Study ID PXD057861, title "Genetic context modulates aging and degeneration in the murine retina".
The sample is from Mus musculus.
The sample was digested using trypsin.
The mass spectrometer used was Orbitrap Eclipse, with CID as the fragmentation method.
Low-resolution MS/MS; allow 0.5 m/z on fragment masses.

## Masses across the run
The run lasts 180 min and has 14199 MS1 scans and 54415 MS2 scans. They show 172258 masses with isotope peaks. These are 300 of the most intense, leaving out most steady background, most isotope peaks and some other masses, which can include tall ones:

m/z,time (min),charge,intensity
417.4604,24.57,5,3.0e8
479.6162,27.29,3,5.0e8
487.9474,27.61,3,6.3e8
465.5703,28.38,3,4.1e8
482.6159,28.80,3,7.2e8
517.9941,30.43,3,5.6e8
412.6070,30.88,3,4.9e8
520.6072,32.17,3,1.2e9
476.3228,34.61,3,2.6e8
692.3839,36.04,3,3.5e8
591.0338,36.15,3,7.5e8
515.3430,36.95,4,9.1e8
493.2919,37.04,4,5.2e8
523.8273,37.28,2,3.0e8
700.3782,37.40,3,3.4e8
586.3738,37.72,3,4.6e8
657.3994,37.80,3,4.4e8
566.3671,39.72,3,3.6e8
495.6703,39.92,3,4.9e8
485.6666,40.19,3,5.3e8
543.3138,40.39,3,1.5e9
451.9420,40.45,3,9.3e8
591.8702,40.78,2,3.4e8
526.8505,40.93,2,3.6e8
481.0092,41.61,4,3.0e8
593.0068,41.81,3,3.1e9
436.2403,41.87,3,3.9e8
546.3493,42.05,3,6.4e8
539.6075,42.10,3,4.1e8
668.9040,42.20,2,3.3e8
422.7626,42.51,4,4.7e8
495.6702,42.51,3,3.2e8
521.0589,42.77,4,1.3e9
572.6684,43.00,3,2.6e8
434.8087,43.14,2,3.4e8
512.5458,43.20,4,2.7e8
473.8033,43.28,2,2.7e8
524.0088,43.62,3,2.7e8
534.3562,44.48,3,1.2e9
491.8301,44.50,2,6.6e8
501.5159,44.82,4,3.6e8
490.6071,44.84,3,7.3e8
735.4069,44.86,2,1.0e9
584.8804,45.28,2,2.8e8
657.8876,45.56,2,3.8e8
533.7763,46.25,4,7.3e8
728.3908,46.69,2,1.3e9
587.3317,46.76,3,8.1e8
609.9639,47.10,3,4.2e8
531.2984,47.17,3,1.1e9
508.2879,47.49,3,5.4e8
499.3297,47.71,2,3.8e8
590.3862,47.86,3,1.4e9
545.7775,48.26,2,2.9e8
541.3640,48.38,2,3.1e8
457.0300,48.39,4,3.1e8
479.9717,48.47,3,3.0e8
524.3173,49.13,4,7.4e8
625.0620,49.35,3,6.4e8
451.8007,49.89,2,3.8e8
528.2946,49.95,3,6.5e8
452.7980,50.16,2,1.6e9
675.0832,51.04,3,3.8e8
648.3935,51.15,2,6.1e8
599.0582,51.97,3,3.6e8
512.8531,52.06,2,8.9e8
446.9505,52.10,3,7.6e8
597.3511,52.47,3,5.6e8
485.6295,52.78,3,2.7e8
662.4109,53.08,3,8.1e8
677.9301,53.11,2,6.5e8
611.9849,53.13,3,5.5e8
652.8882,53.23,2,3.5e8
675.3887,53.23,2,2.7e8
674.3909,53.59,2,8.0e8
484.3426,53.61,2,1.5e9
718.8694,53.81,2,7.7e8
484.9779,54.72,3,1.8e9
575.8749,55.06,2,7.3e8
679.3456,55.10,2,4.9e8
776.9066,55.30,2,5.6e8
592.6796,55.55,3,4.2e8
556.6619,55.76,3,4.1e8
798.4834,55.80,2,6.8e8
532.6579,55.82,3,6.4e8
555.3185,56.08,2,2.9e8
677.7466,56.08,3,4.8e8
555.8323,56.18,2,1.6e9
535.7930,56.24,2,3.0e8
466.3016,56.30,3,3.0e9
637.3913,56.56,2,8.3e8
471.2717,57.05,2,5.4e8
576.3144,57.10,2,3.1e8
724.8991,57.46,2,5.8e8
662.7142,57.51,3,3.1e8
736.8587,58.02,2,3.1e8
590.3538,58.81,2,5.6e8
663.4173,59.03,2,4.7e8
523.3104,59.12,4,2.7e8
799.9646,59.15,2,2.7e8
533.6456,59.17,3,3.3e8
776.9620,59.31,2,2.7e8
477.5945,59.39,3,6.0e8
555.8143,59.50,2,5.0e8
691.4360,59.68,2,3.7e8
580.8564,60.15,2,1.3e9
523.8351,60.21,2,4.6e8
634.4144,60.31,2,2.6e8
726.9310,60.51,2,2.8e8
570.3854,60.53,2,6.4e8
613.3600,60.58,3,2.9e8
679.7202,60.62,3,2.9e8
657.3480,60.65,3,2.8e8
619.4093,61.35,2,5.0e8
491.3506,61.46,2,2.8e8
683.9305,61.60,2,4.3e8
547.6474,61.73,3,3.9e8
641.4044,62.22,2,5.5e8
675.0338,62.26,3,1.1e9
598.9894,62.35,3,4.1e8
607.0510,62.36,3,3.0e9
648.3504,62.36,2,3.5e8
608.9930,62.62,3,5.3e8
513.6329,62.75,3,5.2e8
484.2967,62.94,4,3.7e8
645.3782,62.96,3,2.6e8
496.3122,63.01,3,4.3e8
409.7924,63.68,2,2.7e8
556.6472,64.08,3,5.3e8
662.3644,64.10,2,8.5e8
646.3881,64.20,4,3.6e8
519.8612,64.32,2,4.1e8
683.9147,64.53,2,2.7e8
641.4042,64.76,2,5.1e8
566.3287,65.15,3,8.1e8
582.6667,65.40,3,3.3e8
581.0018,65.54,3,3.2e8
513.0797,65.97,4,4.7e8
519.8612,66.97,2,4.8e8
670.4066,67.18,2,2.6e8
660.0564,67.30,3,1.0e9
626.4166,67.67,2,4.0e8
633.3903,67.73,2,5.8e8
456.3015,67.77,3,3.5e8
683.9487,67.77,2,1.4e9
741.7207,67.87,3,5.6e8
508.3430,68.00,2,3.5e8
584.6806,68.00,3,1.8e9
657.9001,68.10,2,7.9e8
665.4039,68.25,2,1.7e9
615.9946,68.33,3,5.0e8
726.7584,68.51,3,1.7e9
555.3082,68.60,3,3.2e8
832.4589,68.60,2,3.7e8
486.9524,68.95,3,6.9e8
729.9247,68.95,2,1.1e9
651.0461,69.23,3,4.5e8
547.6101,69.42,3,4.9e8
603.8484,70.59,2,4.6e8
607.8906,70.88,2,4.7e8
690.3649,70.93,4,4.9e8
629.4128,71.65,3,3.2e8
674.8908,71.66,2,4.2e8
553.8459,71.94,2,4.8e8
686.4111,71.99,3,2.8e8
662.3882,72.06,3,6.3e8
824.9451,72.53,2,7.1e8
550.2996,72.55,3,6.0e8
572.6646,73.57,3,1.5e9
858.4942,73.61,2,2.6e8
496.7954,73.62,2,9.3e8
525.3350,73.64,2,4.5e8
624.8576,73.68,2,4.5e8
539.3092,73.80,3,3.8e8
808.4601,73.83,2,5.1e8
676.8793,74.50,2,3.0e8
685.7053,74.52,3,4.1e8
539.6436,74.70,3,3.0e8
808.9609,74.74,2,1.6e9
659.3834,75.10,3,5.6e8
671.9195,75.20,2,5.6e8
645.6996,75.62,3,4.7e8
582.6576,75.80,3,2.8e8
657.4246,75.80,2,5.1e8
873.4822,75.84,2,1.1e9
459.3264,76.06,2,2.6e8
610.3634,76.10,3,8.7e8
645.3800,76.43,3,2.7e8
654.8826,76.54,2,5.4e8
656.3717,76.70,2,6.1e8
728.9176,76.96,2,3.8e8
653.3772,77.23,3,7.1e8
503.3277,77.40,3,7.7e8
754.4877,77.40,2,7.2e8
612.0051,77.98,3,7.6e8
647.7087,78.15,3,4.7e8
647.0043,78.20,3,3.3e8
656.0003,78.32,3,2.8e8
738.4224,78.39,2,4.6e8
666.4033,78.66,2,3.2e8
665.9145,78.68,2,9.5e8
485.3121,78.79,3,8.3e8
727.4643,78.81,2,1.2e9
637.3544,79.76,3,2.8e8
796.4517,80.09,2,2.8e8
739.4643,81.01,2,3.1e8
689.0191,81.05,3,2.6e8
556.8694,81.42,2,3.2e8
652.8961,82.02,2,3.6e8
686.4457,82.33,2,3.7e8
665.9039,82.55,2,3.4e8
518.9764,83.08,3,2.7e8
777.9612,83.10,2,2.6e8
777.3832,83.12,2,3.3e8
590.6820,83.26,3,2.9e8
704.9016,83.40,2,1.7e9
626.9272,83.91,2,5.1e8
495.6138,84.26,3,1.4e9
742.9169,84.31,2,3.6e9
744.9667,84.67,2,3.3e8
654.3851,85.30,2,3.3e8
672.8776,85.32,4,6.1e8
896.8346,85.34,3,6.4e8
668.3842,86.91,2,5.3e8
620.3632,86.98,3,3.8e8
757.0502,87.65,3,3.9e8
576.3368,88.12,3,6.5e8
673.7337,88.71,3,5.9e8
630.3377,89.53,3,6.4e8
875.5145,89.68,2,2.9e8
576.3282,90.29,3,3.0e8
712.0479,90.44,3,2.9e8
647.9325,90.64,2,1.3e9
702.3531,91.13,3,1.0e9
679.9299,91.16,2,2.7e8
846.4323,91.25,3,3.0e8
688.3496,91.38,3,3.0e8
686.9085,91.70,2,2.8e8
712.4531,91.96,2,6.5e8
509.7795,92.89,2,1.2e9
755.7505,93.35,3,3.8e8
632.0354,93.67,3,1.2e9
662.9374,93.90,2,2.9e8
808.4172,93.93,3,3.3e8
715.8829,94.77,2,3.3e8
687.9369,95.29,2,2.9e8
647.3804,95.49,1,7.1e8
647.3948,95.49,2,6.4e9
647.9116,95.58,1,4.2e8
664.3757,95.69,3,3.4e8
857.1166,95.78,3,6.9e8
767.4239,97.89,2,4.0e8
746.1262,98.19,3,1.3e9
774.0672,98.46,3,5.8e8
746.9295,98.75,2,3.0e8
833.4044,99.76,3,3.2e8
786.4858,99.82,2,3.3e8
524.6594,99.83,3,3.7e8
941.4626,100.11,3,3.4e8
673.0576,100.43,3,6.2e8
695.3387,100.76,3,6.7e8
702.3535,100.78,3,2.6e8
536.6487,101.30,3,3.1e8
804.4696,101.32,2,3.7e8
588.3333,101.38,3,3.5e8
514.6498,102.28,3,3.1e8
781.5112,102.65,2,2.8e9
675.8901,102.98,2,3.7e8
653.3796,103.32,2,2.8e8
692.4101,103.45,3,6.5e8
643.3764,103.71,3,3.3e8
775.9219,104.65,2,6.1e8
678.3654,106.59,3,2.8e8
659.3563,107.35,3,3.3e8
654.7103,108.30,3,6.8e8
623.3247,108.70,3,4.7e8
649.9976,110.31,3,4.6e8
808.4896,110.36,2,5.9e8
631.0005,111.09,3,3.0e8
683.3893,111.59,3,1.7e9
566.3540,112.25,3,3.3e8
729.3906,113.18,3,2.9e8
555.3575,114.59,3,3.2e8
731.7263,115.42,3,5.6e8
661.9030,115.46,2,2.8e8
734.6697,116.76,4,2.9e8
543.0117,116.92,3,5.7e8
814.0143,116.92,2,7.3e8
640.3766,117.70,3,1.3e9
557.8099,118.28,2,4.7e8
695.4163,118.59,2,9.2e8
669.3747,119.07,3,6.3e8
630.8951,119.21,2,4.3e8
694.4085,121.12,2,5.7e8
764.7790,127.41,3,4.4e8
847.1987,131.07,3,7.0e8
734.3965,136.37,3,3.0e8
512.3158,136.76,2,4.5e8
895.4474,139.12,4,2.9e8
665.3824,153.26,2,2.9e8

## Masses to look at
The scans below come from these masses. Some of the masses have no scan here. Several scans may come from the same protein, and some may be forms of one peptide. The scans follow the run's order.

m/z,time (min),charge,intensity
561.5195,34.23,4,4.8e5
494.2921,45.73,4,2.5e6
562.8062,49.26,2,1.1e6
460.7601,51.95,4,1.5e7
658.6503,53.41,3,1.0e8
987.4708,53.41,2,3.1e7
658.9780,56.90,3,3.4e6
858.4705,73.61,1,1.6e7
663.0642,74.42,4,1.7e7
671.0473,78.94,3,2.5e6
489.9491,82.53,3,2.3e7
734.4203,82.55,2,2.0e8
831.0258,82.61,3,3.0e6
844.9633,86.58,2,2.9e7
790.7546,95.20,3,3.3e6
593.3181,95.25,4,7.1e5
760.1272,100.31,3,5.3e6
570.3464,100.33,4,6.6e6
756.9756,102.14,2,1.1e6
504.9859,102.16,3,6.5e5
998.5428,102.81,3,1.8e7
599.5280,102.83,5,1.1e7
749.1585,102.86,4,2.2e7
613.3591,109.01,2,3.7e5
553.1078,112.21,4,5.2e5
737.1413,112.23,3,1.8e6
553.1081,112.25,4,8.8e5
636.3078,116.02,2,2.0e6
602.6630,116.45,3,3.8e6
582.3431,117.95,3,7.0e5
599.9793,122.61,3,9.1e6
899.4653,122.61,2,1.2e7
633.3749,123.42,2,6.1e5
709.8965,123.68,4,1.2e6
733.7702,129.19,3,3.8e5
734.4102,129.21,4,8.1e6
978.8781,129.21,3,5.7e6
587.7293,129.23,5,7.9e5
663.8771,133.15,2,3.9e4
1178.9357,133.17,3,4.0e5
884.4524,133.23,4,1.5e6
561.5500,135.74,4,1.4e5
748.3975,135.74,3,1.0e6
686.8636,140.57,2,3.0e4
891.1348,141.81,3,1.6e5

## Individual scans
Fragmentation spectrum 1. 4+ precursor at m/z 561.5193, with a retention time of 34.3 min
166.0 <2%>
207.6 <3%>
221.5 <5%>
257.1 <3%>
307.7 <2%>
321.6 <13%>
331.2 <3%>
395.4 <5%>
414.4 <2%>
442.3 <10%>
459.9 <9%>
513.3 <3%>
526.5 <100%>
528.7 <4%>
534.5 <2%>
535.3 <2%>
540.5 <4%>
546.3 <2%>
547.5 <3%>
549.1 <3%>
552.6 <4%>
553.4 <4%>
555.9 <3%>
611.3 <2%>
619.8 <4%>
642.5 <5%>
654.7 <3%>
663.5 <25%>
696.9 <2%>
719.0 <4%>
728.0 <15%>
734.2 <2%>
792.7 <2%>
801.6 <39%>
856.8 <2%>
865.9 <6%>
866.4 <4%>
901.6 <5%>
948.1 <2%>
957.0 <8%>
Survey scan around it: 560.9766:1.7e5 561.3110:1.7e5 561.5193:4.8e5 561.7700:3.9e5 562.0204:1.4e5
Candidate: [TMTpro]-HAEFESQC[Carbamidomethyl]AQYAADRR, probability 0.99
Source protein: Neurobeachin (Nbea, Q9EPN1)
Explained peaks: y2 (331.2), y9^2 (555.9), y10^2 (619.8), y11^2 (663.5), y12^2 (728.0), y13^2 (801.6), y14^2 (865.9), b1 (442.3), b2 (513.3), b3 (642.5), b3^2 (321.6), b4^2 (395.4), b5^2 (459.9), b14^2 (957.0), a1 (414.4)

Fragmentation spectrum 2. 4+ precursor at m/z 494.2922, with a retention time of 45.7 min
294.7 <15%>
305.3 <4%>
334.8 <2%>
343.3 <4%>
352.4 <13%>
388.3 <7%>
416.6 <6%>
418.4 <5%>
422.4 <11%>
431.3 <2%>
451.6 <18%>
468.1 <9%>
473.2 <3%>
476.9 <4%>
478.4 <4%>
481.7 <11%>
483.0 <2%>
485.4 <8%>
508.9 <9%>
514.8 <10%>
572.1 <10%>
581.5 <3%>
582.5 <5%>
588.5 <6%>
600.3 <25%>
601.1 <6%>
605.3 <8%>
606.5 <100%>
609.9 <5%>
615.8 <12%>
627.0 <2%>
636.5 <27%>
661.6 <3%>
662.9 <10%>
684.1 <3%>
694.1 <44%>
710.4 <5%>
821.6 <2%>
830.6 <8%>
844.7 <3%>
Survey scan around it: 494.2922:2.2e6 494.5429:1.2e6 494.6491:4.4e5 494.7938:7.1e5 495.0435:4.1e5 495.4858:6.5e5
Candidate: [TMTpro]-LYEK[TMTpro]EDHK[TMTpro], probability 0.99
Source protein: Gamma-crystallin C (Crygc, Q61597)
Explained peaks: y1 (451.6), y2 (588.5), y2^2 (294.7), y3^2 (352.4), y5^3 (422.4), b1 (418.4), b2 (581.5), b3 (710.4), b4^2 (572.1), b5^2 (636.5), b6^2 (694.1), b7^3 (508.9)

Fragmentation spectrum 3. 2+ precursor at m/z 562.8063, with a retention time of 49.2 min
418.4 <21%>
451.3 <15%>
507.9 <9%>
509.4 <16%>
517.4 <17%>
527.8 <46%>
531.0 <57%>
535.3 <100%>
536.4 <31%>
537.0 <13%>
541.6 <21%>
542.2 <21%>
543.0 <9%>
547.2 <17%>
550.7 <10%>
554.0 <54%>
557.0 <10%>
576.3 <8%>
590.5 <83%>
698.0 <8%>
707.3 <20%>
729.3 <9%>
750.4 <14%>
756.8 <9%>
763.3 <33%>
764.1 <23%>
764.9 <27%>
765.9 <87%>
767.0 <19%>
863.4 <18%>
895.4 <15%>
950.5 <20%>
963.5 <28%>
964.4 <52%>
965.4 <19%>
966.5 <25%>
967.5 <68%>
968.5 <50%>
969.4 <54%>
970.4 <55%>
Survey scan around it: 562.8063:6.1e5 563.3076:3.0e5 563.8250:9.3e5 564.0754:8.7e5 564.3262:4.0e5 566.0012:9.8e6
Candidate: [TMTpro]-LGDC[Carbamidomethyl]ISR, probability 0.95
Source protein: CD166 antigen (Alcam, Q61490)
Explained peaks: y4 (535.3), y6 (707.3), b1 (418.4), b3 (590.5), b4 (750.4), b5 (863.4), b6 (950.5), precursor-18^2 (554.0), y4 M+1 (536.4)

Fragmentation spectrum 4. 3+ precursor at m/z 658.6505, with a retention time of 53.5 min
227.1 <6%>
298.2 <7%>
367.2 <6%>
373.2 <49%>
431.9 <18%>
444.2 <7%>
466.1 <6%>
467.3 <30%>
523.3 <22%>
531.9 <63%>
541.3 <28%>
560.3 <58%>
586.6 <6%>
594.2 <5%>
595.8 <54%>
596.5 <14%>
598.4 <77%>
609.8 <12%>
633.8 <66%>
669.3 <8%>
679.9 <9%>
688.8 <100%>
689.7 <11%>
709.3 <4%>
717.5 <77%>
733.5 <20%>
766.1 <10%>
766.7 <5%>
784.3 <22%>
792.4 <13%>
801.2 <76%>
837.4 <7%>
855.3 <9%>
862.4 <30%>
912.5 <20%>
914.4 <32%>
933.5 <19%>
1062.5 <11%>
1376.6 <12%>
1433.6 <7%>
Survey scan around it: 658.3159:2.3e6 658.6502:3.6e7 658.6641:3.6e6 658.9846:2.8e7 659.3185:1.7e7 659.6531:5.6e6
Candidate: [TMTpro]-SNQVEAEGADAGPAPEAG, probability 0.99
Source protein: Peripherin-2 (Prph2, P15499)
Explained peaks: y4 (373.2), y5 (444.2), y6 (541.3), y7 (598.4), y8 (669.3), y9 (784.3), y10 (855.3), y11 (912.5), b4 (733.5), b4^2 (367.2), b5 (862.4), b5^2 (431.9), b6 (933.5), b6^2 (467.3), b7 (1062.5), b7^2 (531.9), b8^2 (560.3), b9^2 (595.8), b11 (1376.6), b11^2 (688.8), b12 (1433.6), b12^2 (717.5), b13^2 (766.1), b14^2 (801.2), b16^2 (914.4), y6-18 (523.3), y10-18 (837.4), b11-18^2 (679.9), b14-18^2 (792.4)

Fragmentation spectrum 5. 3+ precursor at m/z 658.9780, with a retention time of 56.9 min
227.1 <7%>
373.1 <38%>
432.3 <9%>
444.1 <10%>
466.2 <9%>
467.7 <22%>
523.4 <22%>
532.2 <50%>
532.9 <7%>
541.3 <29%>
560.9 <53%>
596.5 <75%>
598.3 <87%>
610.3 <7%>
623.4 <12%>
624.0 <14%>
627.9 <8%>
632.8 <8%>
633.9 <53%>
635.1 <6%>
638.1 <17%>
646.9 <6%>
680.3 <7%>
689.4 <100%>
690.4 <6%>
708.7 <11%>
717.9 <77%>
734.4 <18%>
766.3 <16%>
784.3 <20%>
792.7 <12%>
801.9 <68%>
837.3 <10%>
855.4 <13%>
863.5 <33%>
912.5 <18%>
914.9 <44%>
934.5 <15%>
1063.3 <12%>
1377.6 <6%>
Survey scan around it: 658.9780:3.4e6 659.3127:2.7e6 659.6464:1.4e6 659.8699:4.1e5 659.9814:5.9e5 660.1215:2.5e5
Relative to scan 4, the neutral mass is about 0.98 Da heavier. Recurring here: that scan's b12^2, y4, y5, y6, y7, y9, y10 and y11.
Candidate: [TMTpro]-SN[Deamidated]QVEAEGADAGPAPEAG, probability 0.80; or [TMTpro]-SNQ[Deamidated]VEAEGADAGPAPEAG, probability 0.10
Source protein: Peripherin-2 (Prph2, P15499)
Explained peaks for the leading candidate: y4 (373.1), y5 (444.1), y6 (541.3), y7 (598.3), y9 (784.3), y10 (855.4), y11 (912.5), b4 (734.4), b5 (863.5), b5^2 (432.3), b6 (934.5), b6^2 (467.7), b8^2 (560.9), b9^2 (596.5), b11 (1377.6), b11^2 (689.4), b12^2 (717.9), b14^2 (801.9), b16^2 (914.9), b11-18^2 (680.3), b13^2 or y9-18 (766.3)

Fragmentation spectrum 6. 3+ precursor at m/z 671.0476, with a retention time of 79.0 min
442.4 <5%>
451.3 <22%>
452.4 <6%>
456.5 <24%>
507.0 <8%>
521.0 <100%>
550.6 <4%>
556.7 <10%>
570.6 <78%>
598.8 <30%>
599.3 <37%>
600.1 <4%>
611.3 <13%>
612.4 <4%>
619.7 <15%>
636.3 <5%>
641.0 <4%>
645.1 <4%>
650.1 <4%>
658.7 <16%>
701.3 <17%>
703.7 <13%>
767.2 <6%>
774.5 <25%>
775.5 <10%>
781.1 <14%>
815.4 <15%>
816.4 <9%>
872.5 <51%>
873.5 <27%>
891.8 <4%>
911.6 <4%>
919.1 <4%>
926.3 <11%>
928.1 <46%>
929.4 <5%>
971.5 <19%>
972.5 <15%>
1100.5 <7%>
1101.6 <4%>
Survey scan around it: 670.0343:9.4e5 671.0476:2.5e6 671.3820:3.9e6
Candidate: [TMTpro]-TALLAHEVGFGC[Carbamidomethyl]K[TMTpro], probability 0.99
Source protein: Parkinson disease protein 7 homolog (Park7, Q99LX0)
Explained peaks: y1 (451.3), y2 (611.3), y4 (815.4), y5 (872.5), y6 (971.5), y7 (1100.5), y8^2 (619.7), b5 (774.5), b6 (911.6), b6^2 (456.5), b7^2 (521.0), b8^2 (570.6), b9^2 (599.3), b11^2 (701.3), b12^2 (781.1), y1 M+1 (452.4), y2 M+1 (612.4), b5 M+1 (775.5), y4 M+1 (816.4), y5 M+1 (873.5), y7 M+1 (1101.6)

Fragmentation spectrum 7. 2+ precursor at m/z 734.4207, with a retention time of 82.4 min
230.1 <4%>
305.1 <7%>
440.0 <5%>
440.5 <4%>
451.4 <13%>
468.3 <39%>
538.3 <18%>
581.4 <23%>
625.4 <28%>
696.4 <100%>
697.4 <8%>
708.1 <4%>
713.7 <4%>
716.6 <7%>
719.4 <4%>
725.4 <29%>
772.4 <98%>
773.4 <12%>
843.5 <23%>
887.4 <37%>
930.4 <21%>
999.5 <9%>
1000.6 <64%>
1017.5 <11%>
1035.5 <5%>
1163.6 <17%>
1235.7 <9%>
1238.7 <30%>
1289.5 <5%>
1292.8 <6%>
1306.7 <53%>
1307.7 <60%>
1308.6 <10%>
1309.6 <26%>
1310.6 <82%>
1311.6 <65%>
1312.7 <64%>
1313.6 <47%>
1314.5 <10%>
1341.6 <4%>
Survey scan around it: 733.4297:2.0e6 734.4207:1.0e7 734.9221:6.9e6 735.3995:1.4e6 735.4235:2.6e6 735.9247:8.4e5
Candidate: [TMTpro]-YLDFSSK[TMTpro], probability 0.99
Source protein: Peripherin-2 (Prph2, P15499)
Explained peaks: y1 (451.4), y2 (538.3), y3 (625.4), y4 (772.4), y5 (887.4), y6 (1000.6), b1 (468.3), b2 (581.4), b3 (696.4), b4 (843.5), b5 (930.4), b6 (1017.5), b6-18 (999.5), precursor-18^2 (725.4), b3 M+1 (697.4), y4 M+1 (773.4)

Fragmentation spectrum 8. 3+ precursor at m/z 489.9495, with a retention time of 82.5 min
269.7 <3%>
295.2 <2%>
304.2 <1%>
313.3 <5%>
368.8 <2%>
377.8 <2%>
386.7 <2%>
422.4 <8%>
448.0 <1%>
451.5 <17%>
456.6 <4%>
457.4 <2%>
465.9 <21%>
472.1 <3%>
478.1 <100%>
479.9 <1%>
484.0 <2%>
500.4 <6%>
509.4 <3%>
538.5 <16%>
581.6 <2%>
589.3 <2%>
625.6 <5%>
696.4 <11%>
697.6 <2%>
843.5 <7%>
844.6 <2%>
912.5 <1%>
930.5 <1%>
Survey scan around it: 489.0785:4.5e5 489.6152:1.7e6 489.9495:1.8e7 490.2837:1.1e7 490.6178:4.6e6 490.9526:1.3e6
Same neutral mass as scan 7, in a different charge state and at about the same time. Recurring here: scan 7's b3, b4, b5, y1, y2 and y3.
Candidate: [TMTpro]-YLDFSSK[TMTpro], probability 0.99
Source protein: Peripherin-2 (Prph2, P15499)
Explained peaks: y1 (451.5), y2 (538.5), y2^2 (269.7), y3 (625.6), y3^2 (313.3), y4^2 (386.7), b3 (696.4), b4 (843.5), b4^2 (422.4), b5 (930.5), b5^2 (465.9), b6^2 (509.4), y4-18^2 (377.8), b6-18^2 (500.4), b3 M+1 (697.6), b4 M+1 (844.6)

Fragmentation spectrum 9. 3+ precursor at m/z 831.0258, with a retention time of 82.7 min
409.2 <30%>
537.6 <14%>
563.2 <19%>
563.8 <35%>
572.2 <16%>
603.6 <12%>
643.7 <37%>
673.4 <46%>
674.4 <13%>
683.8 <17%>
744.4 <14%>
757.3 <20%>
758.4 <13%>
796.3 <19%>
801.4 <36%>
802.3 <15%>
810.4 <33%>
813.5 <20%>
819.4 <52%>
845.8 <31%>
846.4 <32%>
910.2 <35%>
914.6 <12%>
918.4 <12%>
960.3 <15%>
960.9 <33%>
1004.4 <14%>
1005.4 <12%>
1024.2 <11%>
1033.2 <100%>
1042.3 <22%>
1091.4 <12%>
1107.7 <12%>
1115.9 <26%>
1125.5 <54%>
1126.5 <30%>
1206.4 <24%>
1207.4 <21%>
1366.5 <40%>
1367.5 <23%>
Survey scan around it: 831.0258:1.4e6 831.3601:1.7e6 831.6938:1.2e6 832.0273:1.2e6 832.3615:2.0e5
Candidate: [TMTpro]-C[Carbamidomethyl]YEC[Carbamidomethyl]SSDC[Carbamidomethyl]PNLQTYFSR, probability 0.99
Source protein: Gamma-crystallin C (Crygc, Q61597) (or a close relative)
Explained peaks: y3 (409.2), y4 (572.2), y5 (673.4), y6 (801.4), y7 (914.6), y9 (1125.5), y9^2 (563.8), y10^2 (643.7), y12^2 (744.4), b3 (757.3), b5 (1004.4), b6 (1091.4), b7 (1206.4), b8 (1366.5), b8^2 (683.8), b11^2 (845.8), b12^2 (910.2), b13^2 (960.3), b14^2 (1042.3), b15^2 (1115.9), y5 M+1 (674.4), y6 M+1 (802.3), b5 M+1 (1005.4), y9 M+1 (1126.5), b7 M+1 (1207.4), b8 M+1 (1367.5)

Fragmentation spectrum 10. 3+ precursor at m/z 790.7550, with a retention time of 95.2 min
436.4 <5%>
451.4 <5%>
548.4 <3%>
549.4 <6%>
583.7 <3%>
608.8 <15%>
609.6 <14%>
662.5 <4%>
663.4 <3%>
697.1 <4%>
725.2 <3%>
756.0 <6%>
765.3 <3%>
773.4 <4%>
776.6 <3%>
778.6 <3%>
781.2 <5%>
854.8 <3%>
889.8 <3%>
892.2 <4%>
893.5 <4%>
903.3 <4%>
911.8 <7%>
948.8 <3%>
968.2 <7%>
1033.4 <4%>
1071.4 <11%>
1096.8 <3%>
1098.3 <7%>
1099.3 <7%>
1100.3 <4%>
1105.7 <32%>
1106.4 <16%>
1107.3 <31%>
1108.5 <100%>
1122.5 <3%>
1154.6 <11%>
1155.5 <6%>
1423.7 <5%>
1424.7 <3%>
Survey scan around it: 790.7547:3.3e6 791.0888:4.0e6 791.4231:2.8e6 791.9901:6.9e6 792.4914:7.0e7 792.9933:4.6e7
Candidate: [TMTpro]-MLLEFTDTSYEEK[TMTpro]R, probability 0.90
Source protein: Glutathione S-transferase Mu 5 (Gstm5, P48774)
Explained peaks: y7^2 (608.8), y12^2 (911.8), y13^2 (968.2), b1 (436.4), b2 (549.4), b3 (662.5), b7 (1154.6), b7 M+1 (1155.5)

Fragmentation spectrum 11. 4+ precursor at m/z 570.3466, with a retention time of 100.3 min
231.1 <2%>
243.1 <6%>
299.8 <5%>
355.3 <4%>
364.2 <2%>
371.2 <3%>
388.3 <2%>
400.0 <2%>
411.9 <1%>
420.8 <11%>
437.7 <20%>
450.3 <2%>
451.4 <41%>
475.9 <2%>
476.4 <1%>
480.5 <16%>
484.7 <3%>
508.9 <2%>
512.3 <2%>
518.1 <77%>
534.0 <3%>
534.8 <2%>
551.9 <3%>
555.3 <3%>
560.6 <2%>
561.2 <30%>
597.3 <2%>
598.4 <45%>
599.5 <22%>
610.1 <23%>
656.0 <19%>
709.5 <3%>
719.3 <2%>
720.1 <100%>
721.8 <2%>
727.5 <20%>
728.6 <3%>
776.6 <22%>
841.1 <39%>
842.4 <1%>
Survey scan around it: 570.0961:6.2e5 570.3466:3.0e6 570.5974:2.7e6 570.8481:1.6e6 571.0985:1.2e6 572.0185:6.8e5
Candidate: [TMTpro]-K[TMTpro]TIDMLQIEFK[TMTpro], probability 0.99
Source protein: Peripherin-2 (Prph2, P15499)
Explained peaks: y1 (451.4), y2 (598.4), y2^2 (299.8), y3 (727.5), y3^2 (364.2), y4^2 (420.8), b4^2 (534.0), b7^2 (720.1), b8^2 (776.6), b9^2 (841.1), y3 M+1 (728.6)

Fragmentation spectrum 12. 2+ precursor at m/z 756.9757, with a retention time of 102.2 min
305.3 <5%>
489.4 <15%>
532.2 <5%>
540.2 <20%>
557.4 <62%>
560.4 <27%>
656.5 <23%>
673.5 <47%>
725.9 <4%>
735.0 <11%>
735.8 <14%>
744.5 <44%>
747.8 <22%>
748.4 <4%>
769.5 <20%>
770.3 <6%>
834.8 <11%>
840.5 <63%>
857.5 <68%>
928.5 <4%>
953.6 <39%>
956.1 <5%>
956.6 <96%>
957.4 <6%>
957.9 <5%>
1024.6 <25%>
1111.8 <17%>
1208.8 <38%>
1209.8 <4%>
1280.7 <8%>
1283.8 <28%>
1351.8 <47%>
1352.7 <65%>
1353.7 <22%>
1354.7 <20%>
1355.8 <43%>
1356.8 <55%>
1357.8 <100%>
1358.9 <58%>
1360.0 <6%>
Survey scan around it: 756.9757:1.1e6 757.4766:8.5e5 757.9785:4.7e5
Candidate: [TMTpro]-PSALALVPLTAR, probability 0.99
Source protein: Coiled-coil domain-containing protein 177 (Ccdc177, Q3UHB8)
Explained peaks: y5 (557.4), y6 (656.5), y7 (769.5), y8 (840.5), y9 (953.6), y10 (1024.6), y11 (1111.8), b2 (489.4), b3 (560.4), b4 (673.5), b5 (744.5), b6 (857.5), b7 (956.6), y5-17 (540.2), a3 (532.2), a7 (928.5), precursor-18^2 (747.8), y7 M+1 (770.3)

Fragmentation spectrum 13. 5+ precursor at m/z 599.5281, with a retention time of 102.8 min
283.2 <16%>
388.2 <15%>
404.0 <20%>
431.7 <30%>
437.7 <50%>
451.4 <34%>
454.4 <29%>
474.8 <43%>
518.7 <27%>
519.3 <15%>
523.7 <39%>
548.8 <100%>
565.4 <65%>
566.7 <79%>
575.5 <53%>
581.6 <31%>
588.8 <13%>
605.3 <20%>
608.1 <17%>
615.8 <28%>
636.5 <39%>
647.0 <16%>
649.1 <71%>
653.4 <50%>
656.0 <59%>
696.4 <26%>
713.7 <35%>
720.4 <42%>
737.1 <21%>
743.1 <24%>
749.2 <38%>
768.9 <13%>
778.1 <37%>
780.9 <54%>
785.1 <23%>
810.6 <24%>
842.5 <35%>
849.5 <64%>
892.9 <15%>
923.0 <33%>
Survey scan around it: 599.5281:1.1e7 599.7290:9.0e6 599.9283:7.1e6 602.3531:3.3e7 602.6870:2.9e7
Candidate: [TMTpro]-EDDK[TMTpro]LTEEEFIEGTLANK[TMTpro], probability 0.99
Source protein: Recoverin (Rcvrn, P34057)
Explained peaks: y1 (451.4), y2 (565.4), y2^2 (283.2), y3 (636.5), y6^2 (454.4), y9^2 (649.1), y10^2 (713.7), y11^2 (778.1), y12^2 (842.5), y13^2 (892.9), b4^2 (548.8), b5^2 (605.3), b6^2 (656.0), b7^2 (720.4), b8^2 (785.1), b9^2 (849.5), b10^2 (923.0)

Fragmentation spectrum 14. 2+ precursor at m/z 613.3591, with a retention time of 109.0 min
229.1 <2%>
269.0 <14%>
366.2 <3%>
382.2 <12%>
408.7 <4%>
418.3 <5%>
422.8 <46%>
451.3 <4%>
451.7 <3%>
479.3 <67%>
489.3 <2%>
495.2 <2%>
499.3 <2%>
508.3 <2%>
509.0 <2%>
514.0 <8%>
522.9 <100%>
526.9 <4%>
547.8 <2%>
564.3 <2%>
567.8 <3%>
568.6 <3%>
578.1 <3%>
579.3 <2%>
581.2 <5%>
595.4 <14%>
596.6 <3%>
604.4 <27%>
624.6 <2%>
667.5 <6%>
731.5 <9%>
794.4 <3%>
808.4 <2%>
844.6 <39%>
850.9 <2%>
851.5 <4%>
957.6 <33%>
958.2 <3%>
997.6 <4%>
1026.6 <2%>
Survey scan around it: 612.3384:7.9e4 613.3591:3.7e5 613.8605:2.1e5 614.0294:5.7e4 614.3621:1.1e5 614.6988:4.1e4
Candidate: [TMTpro]-LAQNILSY, probability 0.99
Source protein: BAG family molecular chaperone regulator 5 (Bag5, Q8CI32)
Explained peaks: y2 (269.0), y3 (382.2), y7 (808.4), b1 (418.3), b2 (489.3), b4 (731.5), b5 (844.6), b6 (957.6), b7-18 (1026.6), precursor-18^2 (604.4)

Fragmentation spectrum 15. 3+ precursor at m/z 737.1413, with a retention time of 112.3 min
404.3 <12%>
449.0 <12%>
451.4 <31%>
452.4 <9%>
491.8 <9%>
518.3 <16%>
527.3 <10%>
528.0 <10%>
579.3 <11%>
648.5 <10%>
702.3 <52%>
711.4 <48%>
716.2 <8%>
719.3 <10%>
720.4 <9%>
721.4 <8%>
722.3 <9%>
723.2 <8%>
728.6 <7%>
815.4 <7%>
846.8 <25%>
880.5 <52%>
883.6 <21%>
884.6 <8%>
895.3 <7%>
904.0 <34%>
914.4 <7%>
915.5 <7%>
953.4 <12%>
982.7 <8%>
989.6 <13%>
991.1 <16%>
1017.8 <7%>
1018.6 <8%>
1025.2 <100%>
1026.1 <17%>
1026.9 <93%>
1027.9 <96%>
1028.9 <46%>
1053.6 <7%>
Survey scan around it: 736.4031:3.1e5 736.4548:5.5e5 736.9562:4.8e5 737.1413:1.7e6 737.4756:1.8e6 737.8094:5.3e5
Candidate: [TMTpro]-VNPLSVLEAVK[TMTpro]K[TMTpro], probability 0.99
Source protein: Peroxiredoxin-like 2A (Prxl2a, Q9CYH2)
Explained peaks: y1 (451.4), y2 (883.6), y3 (982.7), y3^2 (491.8), y4 (1053.6), y6^2 (648.5), y10^2 (846.8), y11^2 (904.0), b1 (404.3), b2 (518.3), b4 (728.6), b5 (815.4), b8^2 (579.3), b11^2 (880.5), b4-17 (711.4), b6-18^2 (449.0), y1 M+1 (452.4), y2 M+1 (884.6)

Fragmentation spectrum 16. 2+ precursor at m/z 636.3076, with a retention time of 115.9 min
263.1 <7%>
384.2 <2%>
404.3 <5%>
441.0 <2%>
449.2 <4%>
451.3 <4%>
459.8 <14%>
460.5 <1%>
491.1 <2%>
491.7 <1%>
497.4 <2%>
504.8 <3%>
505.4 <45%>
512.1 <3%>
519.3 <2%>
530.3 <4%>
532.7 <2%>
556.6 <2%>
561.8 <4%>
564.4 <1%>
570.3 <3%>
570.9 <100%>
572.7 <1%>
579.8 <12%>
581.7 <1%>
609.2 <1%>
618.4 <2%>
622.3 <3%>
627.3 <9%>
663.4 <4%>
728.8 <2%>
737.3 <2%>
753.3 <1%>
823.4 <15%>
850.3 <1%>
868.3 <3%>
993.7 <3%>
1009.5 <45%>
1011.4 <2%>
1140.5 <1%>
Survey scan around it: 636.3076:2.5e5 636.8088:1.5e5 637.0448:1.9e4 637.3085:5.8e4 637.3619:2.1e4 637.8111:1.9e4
Candidate: [TMTpro]-VDSGC[Carbamidomethyl]WML, probability 0.99
Source protein: Gamma-crystallin C (Crygc, Q61597) (or a close relative)
Explained peaks: y2 (263.1), y3 (449.2), y7 (868.3), b1 (404.3), b2 (519.3), b4 (663.4), b5 (823.4), b6 (1009.5), b7 (1140.5), y7-18 (850.3), precursor-18^2 (627.3)

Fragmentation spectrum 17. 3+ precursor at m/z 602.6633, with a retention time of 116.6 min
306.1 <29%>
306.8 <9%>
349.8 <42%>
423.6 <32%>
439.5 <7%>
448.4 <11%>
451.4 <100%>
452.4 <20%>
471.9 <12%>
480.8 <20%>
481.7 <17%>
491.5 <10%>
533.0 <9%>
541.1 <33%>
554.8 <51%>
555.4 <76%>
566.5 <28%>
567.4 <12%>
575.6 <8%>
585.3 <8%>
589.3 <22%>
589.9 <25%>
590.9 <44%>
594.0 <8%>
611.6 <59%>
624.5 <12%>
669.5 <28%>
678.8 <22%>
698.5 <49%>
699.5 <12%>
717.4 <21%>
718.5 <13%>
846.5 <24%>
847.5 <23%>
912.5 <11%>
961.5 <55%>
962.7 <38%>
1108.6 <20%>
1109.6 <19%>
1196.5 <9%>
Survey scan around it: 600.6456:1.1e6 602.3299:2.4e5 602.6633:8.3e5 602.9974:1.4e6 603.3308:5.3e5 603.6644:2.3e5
Candidate: [TMTpro]-WLLEDFSC[Carbamidomethyl]K[TMTpro], probability 0.99
Source protein: Prosaposin receptor GPR37 (Gpr37, Q9QY42)
Explained peaks: y1 (451.4), y2 (611.6), y2^2 (306.1), y3 (698.5), y3^2 (349.8), y4^2 (423.6), y5^2 (480.8), b1 (491.5), b3 (717.4), b4 (846.5), b5 (961.5), b6 (1108.6), b6^2 (554.8), b8^2 (678.8), y5-18^2 (471.9), b7-18^2 (589.3), b8-18^2 (669.5), y1 M+1 (452.4), b5 M+1 (962.7)

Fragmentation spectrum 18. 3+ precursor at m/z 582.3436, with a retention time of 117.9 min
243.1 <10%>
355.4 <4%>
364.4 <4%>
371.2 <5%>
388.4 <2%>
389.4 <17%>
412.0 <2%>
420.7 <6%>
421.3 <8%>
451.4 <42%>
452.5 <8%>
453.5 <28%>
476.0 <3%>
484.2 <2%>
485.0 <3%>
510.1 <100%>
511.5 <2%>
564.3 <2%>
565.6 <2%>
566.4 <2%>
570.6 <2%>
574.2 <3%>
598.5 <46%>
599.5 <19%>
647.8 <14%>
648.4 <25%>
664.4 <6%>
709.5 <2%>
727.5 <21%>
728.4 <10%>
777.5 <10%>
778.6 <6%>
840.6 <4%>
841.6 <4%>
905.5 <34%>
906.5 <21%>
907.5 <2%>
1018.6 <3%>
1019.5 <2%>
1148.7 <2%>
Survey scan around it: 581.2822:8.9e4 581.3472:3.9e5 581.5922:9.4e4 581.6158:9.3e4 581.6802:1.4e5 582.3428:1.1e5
Against scan 11, the neutral mass is about 533.35 Da lighter. Recurring here: that scan's y1, y2, y3, y3^2 and y4^2. Moved by the same mass, divided by the ion's charge: scan 11's b7^2 to 453.5 (b5^2 here), b8^2 to 510.1 (b6^2 here).
Candidate: [TMTpro]-IDMLQIEFK[TMTpro], probability 0.99
Source protein: Peripherin-2 (Prph2, P15499)
Explained peaks: y1 (451.4), y2 (598.5), y3 (727.5), y3^2 (364.4), y4 (840.6), y4^2 (420.7), y5^2 (485.0), b4 (777.5), b4^2 (389.4), b5 (905.5), b5^2 (453.5), b6 (1018.6), b6^2 (510.1), b8^2 (647.8), y3-18 (709.5), y4-18^2 (412.0), y1 M+1 (452.5), y2 M+1 (599.5), y3 M+1 (728.4), b4 M+1 (778.6), b5 M+1 (906.5), b6 M+1 (1019.5)

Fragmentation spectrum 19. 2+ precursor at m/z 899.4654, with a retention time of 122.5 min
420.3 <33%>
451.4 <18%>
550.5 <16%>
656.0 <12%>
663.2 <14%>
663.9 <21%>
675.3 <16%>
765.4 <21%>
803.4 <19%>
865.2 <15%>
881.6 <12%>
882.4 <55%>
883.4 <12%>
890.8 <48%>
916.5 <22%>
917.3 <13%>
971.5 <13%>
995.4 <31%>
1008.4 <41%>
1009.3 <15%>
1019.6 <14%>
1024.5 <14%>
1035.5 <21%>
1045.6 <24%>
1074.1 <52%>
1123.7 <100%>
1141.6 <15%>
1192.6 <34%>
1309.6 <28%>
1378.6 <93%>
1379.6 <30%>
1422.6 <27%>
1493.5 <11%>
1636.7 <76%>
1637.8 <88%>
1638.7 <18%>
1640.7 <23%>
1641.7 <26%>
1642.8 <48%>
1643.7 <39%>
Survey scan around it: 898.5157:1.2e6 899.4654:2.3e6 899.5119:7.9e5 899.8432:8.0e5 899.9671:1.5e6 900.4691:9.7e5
Candidate: [TMTpro]-DWFEIQWISNR, probability 0.99
Source protein: Peripherin-2 (Prph2, P15499)
Explained peaks: y5 (675.3), y6 (803.4), y7 (916.5), y8 (1045.6), y9 (1192.6), y10 (1378.6), b1 (420.3), b4 (882.4), b5 (995.4), b6 (1123.7), b7 (1309.6), b8 (1422.6), precursor-18^2 (890.8), b4 M+1 (883.4), y10 M+1 (1379.6)

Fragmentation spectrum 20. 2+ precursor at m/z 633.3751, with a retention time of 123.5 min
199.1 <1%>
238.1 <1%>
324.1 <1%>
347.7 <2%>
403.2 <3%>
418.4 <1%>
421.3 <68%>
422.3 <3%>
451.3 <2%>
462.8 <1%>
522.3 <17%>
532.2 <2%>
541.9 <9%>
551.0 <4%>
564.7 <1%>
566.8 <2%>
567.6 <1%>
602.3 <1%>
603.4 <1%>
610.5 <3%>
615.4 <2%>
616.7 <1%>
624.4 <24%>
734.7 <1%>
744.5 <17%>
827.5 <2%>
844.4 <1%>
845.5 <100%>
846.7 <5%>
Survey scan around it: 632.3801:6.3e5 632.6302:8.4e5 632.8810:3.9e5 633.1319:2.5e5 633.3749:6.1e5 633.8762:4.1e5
Candidate: [TMTpro]-LNVLTPTGF, probability 0.99
Source protein: Putative monooxygenase p33MONOX (P33monox, Q9DBN4)
Explained peaks: y4 (421.3), y5 (522.3), b4 (744.5), b5 (845.5), y4-18 (403.2), precursor-18^2 (624.4), y4 M+1 (422.3), b5 M+1 (846.7)

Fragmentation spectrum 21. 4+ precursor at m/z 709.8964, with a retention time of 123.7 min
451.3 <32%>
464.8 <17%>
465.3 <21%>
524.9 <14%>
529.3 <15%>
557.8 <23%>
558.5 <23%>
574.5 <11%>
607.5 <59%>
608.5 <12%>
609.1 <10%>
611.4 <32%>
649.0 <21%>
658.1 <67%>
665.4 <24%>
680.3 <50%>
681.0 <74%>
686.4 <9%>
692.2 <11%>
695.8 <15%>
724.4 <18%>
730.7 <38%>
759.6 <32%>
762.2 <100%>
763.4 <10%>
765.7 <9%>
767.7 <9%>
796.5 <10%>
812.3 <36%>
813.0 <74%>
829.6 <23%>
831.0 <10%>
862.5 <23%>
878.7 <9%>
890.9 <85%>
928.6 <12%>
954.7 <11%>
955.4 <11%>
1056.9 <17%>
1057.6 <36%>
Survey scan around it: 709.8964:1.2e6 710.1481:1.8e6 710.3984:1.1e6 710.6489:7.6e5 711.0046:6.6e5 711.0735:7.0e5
Candidate: [TMTpro]-ILQGLVEGVTYPAC[Carbamidomethyl]HGIWSK[TMTpro], probability 0.90
Source protein: Vesicular glutamate transporter 1 (Slc17a7, Q3TXX4) (or a close relative)
Explained peaks: y1 (451.3), y3 (724.4), y9^2 (680.3), y10^2 (762.2), y11^2 (812.3), y13^2 (890.9), y14^2 (955.4), b5 (829.6), b6 (928.6), b7 (1057.6), b10^2 (658.1), b10-18^2 (649.0), b11-18^2 (730.7)

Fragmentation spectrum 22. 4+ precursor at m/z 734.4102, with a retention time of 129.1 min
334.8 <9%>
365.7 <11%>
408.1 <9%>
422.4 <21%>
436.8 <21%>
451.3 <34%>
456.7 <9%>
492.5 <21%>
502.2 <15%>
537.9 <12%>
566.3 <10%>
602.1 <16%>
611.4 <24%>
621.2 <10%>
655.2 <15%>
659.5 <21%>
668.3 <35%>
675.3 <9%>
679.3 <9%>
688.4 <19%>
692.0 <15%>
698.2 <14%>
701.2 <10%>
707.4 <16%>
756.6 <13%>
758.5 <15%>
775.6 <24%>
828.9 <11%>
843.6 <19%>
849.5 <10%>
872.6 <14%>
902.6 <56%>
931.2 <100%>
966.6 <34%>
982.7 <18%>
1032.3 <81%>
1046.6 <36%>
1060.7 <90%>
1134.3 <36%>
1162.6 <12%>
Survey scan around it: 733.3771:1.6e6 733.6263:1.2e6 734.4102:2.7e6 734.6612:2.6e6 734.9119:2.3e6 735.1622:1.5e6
Relative to scan 6, the neutral mass is about 923.49 Da heavier. The peaks in common include that scan's y1, y2 and y5. Moved by the same mass, divided by the ion's charge: scan 6's b7^2 to 982.7 (b17^2 here), b8^2 to 1032.3 (b18^2 here), b9^2 to 1060.7 (b19^2 here), b11^2 to 1162.6 (b21^2 here).
Candidate: [TMTpro]-GLIAAIC[Carbamidomethyl]AGPTALLAHEVGFGC[Carbamidomethyl]K[TMTpro], probability 0.99
Source protein: Parkinson disease protein 7 homolog (Park7, Q99LX0)
Explained peaks: y1 (451.3), y2 (611.4), y3 (668.3), y3^2 (334.8), y5 (872.6), y5^2 (436.8), y9^2 (655.2), y14^2 (902.6), y14^3 (602.1), y15^2 (931.2), y15^3 (621.2), y16^2 (966.6), y17^2 (1046.6), y17^3 (698.2), b4 (659.5), b6 (843.6), b12^2 (701.2), b15^2 (849.5), b17^2 (982.7), b18^2 (1032.3), b19^2 (1060.7), b20^2 (1134.3), b21^2 (1162.6), b12-18^2 (692.0)

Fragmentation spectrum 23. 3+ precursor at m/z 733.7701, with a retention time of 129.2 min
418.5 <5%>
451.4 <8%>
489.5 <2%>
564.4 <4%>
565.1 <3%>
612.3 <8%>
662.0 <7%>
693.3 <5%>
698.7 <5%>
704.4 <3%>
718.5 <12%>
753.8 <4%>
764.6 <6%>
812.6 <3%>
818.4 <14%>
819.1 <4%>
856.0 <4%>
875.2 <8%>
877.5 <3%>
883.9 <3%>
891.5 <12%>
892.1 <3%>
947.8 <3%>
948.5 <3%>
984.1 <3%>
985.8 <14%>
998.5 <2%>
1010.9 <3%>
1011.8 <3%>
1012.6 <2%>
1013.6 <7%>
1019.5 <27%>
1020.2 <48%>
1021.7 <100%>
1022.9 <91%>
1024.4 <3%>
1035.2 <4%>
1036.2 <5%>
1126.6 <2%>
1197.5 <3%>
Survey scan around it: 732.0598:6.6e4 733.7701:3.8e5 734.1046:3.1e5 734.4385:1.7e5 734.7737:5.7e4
Candidate: unidentified

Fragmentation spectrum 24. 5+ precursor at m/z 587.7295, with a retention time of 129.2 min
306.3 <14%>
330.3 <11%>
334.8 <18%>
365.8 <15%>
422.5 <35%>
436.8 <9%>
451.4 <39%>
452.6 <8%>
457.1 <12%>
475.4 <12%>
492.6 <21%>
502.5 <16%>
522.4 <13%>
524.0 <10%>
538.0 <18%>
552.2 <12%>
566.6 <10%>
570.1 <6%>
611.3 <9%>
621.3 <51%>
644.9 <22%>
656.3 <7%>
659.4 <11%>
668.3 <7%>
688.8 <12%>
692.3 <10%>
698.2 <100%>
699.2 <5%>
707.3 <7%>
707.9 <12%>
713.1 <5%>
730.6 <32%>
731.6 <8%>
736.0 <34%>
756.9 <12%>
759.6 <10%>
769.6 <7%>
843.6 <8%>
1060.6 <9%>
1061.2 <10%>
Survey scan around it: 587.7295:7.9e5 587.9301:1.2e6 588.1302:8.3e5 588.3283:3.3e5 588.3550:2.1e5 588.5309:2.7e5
The same neutral mass as scan 22, in a different charge state and at about the same time. The peaks in common include that scan's b19^2, y1, y2, y3, y3^2, y5^2, y15^3 and y17^3.
Candidate: [TMTpro]-GLIAAIC[Carbamidomethyl]AGPTALLAHEVGFGC[Carbamidomethyl]K[TMTpro], probability 0.99
Source protein: Parkinson disease protein 7 homolog (Park7, Q99LX0)
Explained peaks: y1 (451.4), y2 (611.3), y2^2 (306.3), y3 (668.3), y3^2 (334.8), y5^2 (436.8), y15^3 (621.3), y16^3 (644.9), y17^3 (698.2), y18^3 (736.0), b2 (475.4), b4 (659.4), b5 (730.6), b6 (843.6), b6^2 (422.5), b7^2 (502.5), b8^2 (538.0), b9^2 (566.6), b19^2 (1060.6), b11-18^2 (656.3), b5 M+1 (731.6)

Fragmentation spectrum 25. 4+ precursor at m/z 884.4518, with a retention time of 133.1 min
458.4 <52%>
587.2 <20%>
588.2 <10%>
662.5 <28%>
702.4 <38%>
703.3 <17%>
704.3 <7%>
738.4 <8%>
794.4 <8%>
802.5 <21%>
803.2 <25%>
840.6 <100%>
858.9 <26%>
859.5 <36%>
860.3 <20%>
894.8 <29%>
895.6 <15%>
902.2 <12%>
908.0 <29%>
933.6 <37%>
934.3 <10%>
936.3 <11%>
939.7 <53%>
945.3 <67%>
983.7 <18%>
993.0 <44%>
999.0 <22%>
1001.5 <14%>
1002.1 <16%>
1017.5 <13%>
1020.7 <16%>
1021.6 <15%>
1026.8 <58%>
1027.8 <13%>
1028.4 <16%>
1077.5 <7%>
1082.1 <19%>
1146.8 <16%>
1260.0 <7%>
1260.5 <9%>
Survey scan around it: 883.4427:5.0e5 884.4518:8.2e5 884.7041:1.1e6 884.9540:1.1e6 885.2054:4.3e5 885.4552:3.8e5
Candidate: [TMTpro]-YPNK[TMTpro]YESIIATLC[Carbamidomethyl]ENLDSLDEPDAR, probability 0.90
Source protein: AP-2 complex subunit beta (Ap2b1, Q9DBG3)
Explained peaks: y4 (458.4), y5 (587.2), y6 (702.4), y9 (1017.5), b8^2 (802.5), b9^2 (859.5), b10^2 (894.8), b11^2 (945.3), b12^2 (1001.5), b13^2 (1082.1), b16^2 (1260.0), b3-17 (662.5), y6 M+1 (703.3)

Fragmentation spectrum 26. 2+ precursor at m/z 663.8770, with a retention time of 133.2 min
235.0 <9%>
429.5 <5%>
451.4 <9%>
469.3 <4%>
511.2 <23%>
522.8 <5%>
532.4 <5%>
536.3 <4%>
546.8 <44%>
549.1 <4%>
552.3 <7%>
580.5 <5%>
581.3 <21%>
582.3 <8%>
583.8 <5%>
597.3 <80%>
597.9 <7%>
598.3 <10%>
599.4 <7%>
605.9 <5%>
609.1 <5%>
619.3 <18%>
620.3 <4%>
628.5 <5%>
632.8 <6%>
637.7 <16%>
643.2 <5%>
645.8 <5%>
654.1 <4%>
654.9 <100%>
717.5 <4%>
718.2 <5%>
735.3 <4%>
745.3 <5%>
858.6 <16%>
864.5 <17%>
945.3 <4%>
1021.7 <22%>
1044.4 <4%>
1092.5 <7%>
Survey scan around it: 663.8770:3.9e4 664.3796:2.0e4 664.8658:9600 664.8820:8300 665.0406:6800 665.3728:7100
Candidate: [TMTpro]-IVDILYATD, probability 0.99
Source protein: Microtubule-associated protein RP/EB family member 1 (Mapre1, Q61166)
Explained peaks: y2 (235.0), y4 (469.3), b5 (858.6), b6 (1021.7), y4-18 (451.4), a4 (717.5), precursor-18^2 (654.9)

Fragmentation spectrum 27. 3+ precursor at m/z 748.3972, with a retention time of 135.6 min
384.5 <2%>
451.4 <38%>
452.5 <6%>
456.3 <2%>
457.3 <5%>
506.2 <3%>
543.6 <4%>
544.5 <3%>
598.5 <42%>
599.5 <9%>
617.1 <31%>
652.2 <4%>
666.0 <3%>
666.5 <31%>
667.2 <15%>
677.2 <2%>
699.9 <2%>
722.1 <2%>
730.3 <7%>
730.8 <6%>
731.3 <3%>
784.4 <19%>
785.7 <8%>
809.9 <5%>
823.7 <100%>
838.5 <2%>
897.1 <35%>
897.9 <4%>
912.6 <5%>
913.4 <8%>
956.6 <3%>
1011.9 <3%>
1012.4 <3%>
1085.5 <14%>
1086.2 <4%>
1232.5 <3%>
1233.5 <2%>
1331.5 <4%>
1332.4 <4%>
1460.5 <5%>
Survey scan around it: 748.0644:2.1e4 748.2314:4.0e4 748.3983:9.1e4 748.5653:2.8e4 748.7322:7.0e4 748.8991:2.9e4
Candidate: [TMTpro]-FQDNFEFVQWFK[TMTpro], probability 0.99
Source protein: Microtubule-associated protein RP/EB family member 1 (Mapre1, Q61166)
Explained peaks: y1 (451.4), y2 (598.5), y3 (784.4), y4 (912.6), b5 (956.6), b6 (1085.5), b6^2 (543.6), b7 (1232.5), b7^2 (617.1), b8 (1331.5), b8^2 (666.5), b9^2 (730.3), b10^2 (823.7), b11^2 (897.1), a3 (667.2), y1 M+1 (452.5), y2 M+1 (599.5), b7 M+1 (1233.5), b8 M+1 (1332.4)

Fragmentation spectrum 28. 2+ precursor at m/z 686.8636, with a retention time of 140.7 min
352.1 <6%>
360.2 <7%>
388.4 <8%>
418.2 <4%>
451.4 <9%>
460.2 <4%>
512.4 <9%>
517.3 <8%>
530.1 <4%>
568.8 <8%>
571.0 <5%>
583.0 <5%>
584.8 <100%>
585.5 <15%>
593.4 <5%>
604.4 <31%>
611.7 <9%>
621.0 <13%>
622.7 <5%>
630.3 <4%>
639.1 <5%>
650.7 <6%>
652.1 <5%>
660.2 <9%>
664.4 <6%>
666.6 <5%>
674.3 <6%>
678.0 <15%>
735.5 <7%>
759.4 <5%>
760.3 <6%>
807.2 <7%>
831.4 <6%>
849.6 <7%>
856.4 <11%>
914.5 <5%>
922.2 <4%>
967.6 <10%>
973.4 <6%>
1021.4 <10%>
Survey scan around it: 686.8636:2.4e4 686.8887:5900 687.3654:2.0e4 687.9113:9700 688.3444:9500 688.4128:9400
Candidate: [TMTpro]-IVFADGNFW, probability 0.70
Source protein: Ornithine aminotransferase, mitochondrial (Oat, P29758), if the peptide is right
Explained peaks: y2 (352.1), y7 (856.4), b1 (418.2), b2 (517.3), b3 (664.4), b4 (735.5), b7 (1021.4), precursor-18^2 (678.0)

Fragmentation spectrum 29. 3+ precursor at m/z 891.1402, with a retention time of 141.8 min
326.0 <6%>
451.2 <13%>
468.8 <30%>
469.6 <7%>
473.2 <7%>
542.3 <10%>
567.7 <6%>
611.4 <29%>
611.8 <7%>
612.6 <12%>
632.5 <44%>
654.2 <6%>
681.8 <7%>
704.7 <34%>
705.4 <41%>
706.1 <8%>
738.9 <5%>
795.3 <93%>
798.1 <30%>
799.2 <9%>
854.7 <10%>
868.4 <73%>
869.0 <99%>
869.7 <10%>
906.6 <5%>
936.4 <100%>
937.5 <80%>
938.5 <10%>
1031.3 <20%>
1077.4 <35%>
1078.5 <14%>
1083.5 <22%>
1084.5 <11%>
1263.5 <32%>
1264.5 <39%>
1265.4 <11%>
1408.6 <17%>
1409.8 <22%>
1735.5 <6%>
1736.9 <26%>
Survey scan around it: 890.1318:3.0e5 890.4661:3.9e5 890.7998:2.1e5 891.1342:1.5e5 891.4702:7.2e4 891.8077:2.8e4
Candidate: [TMTpro]-VTTPSTWWPDLFPDIC[Carbamidomethyl]K[TMTpro], probability 0.90
Source protein: 4632419I22Rik protein (Brip1os, Q6NXM5)
Explained peaks: y1 (451.2), y2 (611.4), y5 (936.4), y5^2 (468.8), y6 (1083.5), y6^2 (542.3), y9 (1408.6), y9^2 (704.7), y10^2 (798.1), b7 (1077.4), b8 (1263.5), b8^2 (632.5), b10^2 (738.9), b11^2 (795.3), b12^2 (868.4), b15^2 (1031.3), b7 M+1 (1078.5), y6 M+1 (1084.5)

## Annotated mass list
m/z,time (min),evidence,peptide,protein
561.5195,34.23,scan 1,[TMTpro]-HAEFESQC[Carbamidomethyl]AQYAADRR,Nbea
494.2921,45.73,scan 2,[TMTpro]-LYEK[TMTpro]EDHK[TMTpro],Crygc
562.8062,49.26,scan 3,[TMTpro]-LGDC[Carbamidomethyl]ISR,Alcam
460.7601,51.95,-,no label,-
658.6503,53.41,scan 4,[TMTpro]-SNQVEAEGADAGPAPEAG,Prph2
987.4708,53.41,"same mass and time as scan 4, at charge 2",[TMTpro]-SNQVEAEGADAGPAPEAG,Prph2
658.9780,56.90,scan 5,[TMTpro]-SN[Deamidated]QVEAEGADAGPAPEAG (site uncertain),Prph2
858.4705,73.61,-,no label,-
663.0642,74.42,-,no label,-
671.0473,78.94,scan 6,[TMTpro]-TALLAHEVGFGC[Carbamidomethyl]K[TMTpro],Park7
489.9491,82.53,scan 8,[TMTpro]-YLDFSSK[TMTpro],Prph2
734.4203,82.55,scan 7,[TMTpro]-YLDFSSK[TMTpro],Prph2
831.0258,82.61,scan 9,[TMTpro]-C[Carbamidomethyl]YEC[Carbamidomethyl]SSDC[Carbamidomethyl]PNLQTYFSR,Crygc (or a close relative)
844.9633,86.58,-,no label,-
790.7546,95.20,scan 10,[TMTpro]-MLLEFTDTSYEEK[TMTpro]R,Gstm5
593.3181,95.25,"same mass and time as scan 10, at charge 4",[TMTpro]-MLLEFTDTSYEEK[TMTpro]R,Gstm5
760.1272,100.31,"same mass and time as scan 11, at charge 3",[TMTpro]-K[TMTpro]TIDMLQIEFK[TMTpro],Prph2
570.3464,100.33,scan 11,[TMTpro]-K[TMTpro]TIDMLQIEFK[TMTpro],Prph2
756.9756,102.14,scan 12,[TMTpro]-PSALALVPLTAR,Ccdc177
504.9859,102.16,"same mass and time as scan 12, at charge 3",[TMTpro]-PSALALVPLTAR,Ccdc177
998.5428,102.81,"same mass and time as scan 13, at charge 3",[TMTpro]-EDDK[TMTpro]LTEEEFIEGTLANK[TMTpro],Rcvrn
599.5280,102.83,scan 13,[TMTpro]-EDDK[TMTpro]LTEEEFIEGTLANK[TMTpro],Rcvrn
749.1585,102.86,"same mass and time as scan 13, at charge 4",[TMTpro]-EDDK[TMTpro]LTEEEFIEGTLANK[TMTpro],Rcvrn
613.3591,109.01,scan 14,[TMTpro]-LAQNILSY,Bag5
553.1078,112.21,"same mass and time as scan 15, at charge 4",[TMTpro]-VNPLSVLEAVK[TMTpro]K[TMTpro],Prxl2a
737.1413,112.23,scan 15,[TMTpro]-VNPLSVLEAVK[TMTpro]K[TMTpro],Prxl2a
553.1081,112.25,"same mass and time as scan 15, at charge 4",[TMTpro]-VNPLSVLEAVK[TMTpro]K[TMTpro],Prxl2a
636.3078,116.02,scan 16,[TMTpro]-VDSGC[Carbamidomethyl]WML,Crygc (or a close relative)
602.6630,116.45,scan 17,[TMTpro]-WLLEDFSC[Carbamidomethyl]K[TMTpro],Gpr37
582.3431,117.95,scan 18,[TMTpro]-IDMLQIEFK[TMTpro],Prph2
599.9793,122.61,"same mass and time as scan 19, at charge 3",[TMTpro]-DWFEIQWISNR,Prph2
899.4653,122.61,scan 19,[TMTpro]-DWFEIQWISNR,Prph2
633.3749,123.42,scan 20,[TMTpro]-LNVLTPTGF,P33monox
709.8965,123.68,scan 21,[TMTpro]-ILQGLVEGVTYPAC[Carbamidomethyl]HGIWSK[TMTpro],Slc17a7 (or a close relative)
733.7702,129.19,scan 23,no label,-
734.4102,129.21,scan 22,[TMTpro]-GLIAAIC[Carbamidomethyl]AGPTALLAHEVGFGC[Carbamidomethyl]K[TMTpro],Park7
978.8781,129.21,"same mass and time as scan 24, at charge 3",[TMTpro]-GLIAAIC[Carbamidomethyl]AGPTALLAHEVGFGC[Carbamidomethyl]K[TMTpro],Park7
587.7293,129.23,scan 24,[TMTpro]-GLIAAIC[Carbamidomethyl]AGPTALLAHEVGFGC[Carbamidomethyl]K[TMTpro],Park7
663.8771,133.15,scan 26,[TMTpro]-IVDILYATD,Mapre1
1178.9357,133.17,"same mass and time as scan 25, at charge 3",[TMTpro]-YPNK[TMTpro]YESIIATLC[Carbamidomethyl]ENLDSLDEPDAR,Ap2b1
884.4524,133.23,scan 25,[TMTpro]-YPNK[TMTpro]YESIIATLC[Carbamidomethyl]ENLDSLDEPDAR,Ap2b1
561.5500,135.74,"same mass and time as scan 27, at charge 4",[TMTpro]-FQDNFEFVQWFK[TMTpro],Mapre1
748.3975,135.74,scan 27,[TMTpro]-FQDNFEFVQWFK[TMTpro],Mapre1
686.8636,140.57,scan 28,[TMTpro]-IVFADGNFW (uncertain),"Oat, if the peptide is right"
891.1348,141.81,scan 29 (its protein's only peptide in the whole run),[TMTpro]-VTTPSTWWPDLFPDIC[Carbamidomethyl]K[TMTpro],Brip1os (rests on one peptide)

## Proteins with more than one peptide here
- Scans 2, 9 and 16: 3 peptides of Gamma-crystallin C (Crygc, Q61597). These scans cover residues 16-32, 38-45 and 92-99 of its 174 residues. 2 of the peptides could also come from a close relative.
- Scans 4, 5, 7, 8, 11, 18 and 19: 5 peptides of Peripherin-2 (Prph2, P15499). These scans cover residues 154-164, 173-190 and 329-346 of its 346 residues.
- Scans 6, 22 and 24: 2 peptides of Parkinson disease protein 7 homolog (Park7, Q99LX0). These scans cover residues 100-122 of its 189 residues.
- Scans 26 and 27: 2 peptides of Microtubule-associated protein RP/EB family member 1 (Mapre1, Q61166). These scans cover residues 101-112 and 242-250 of its 268 residues.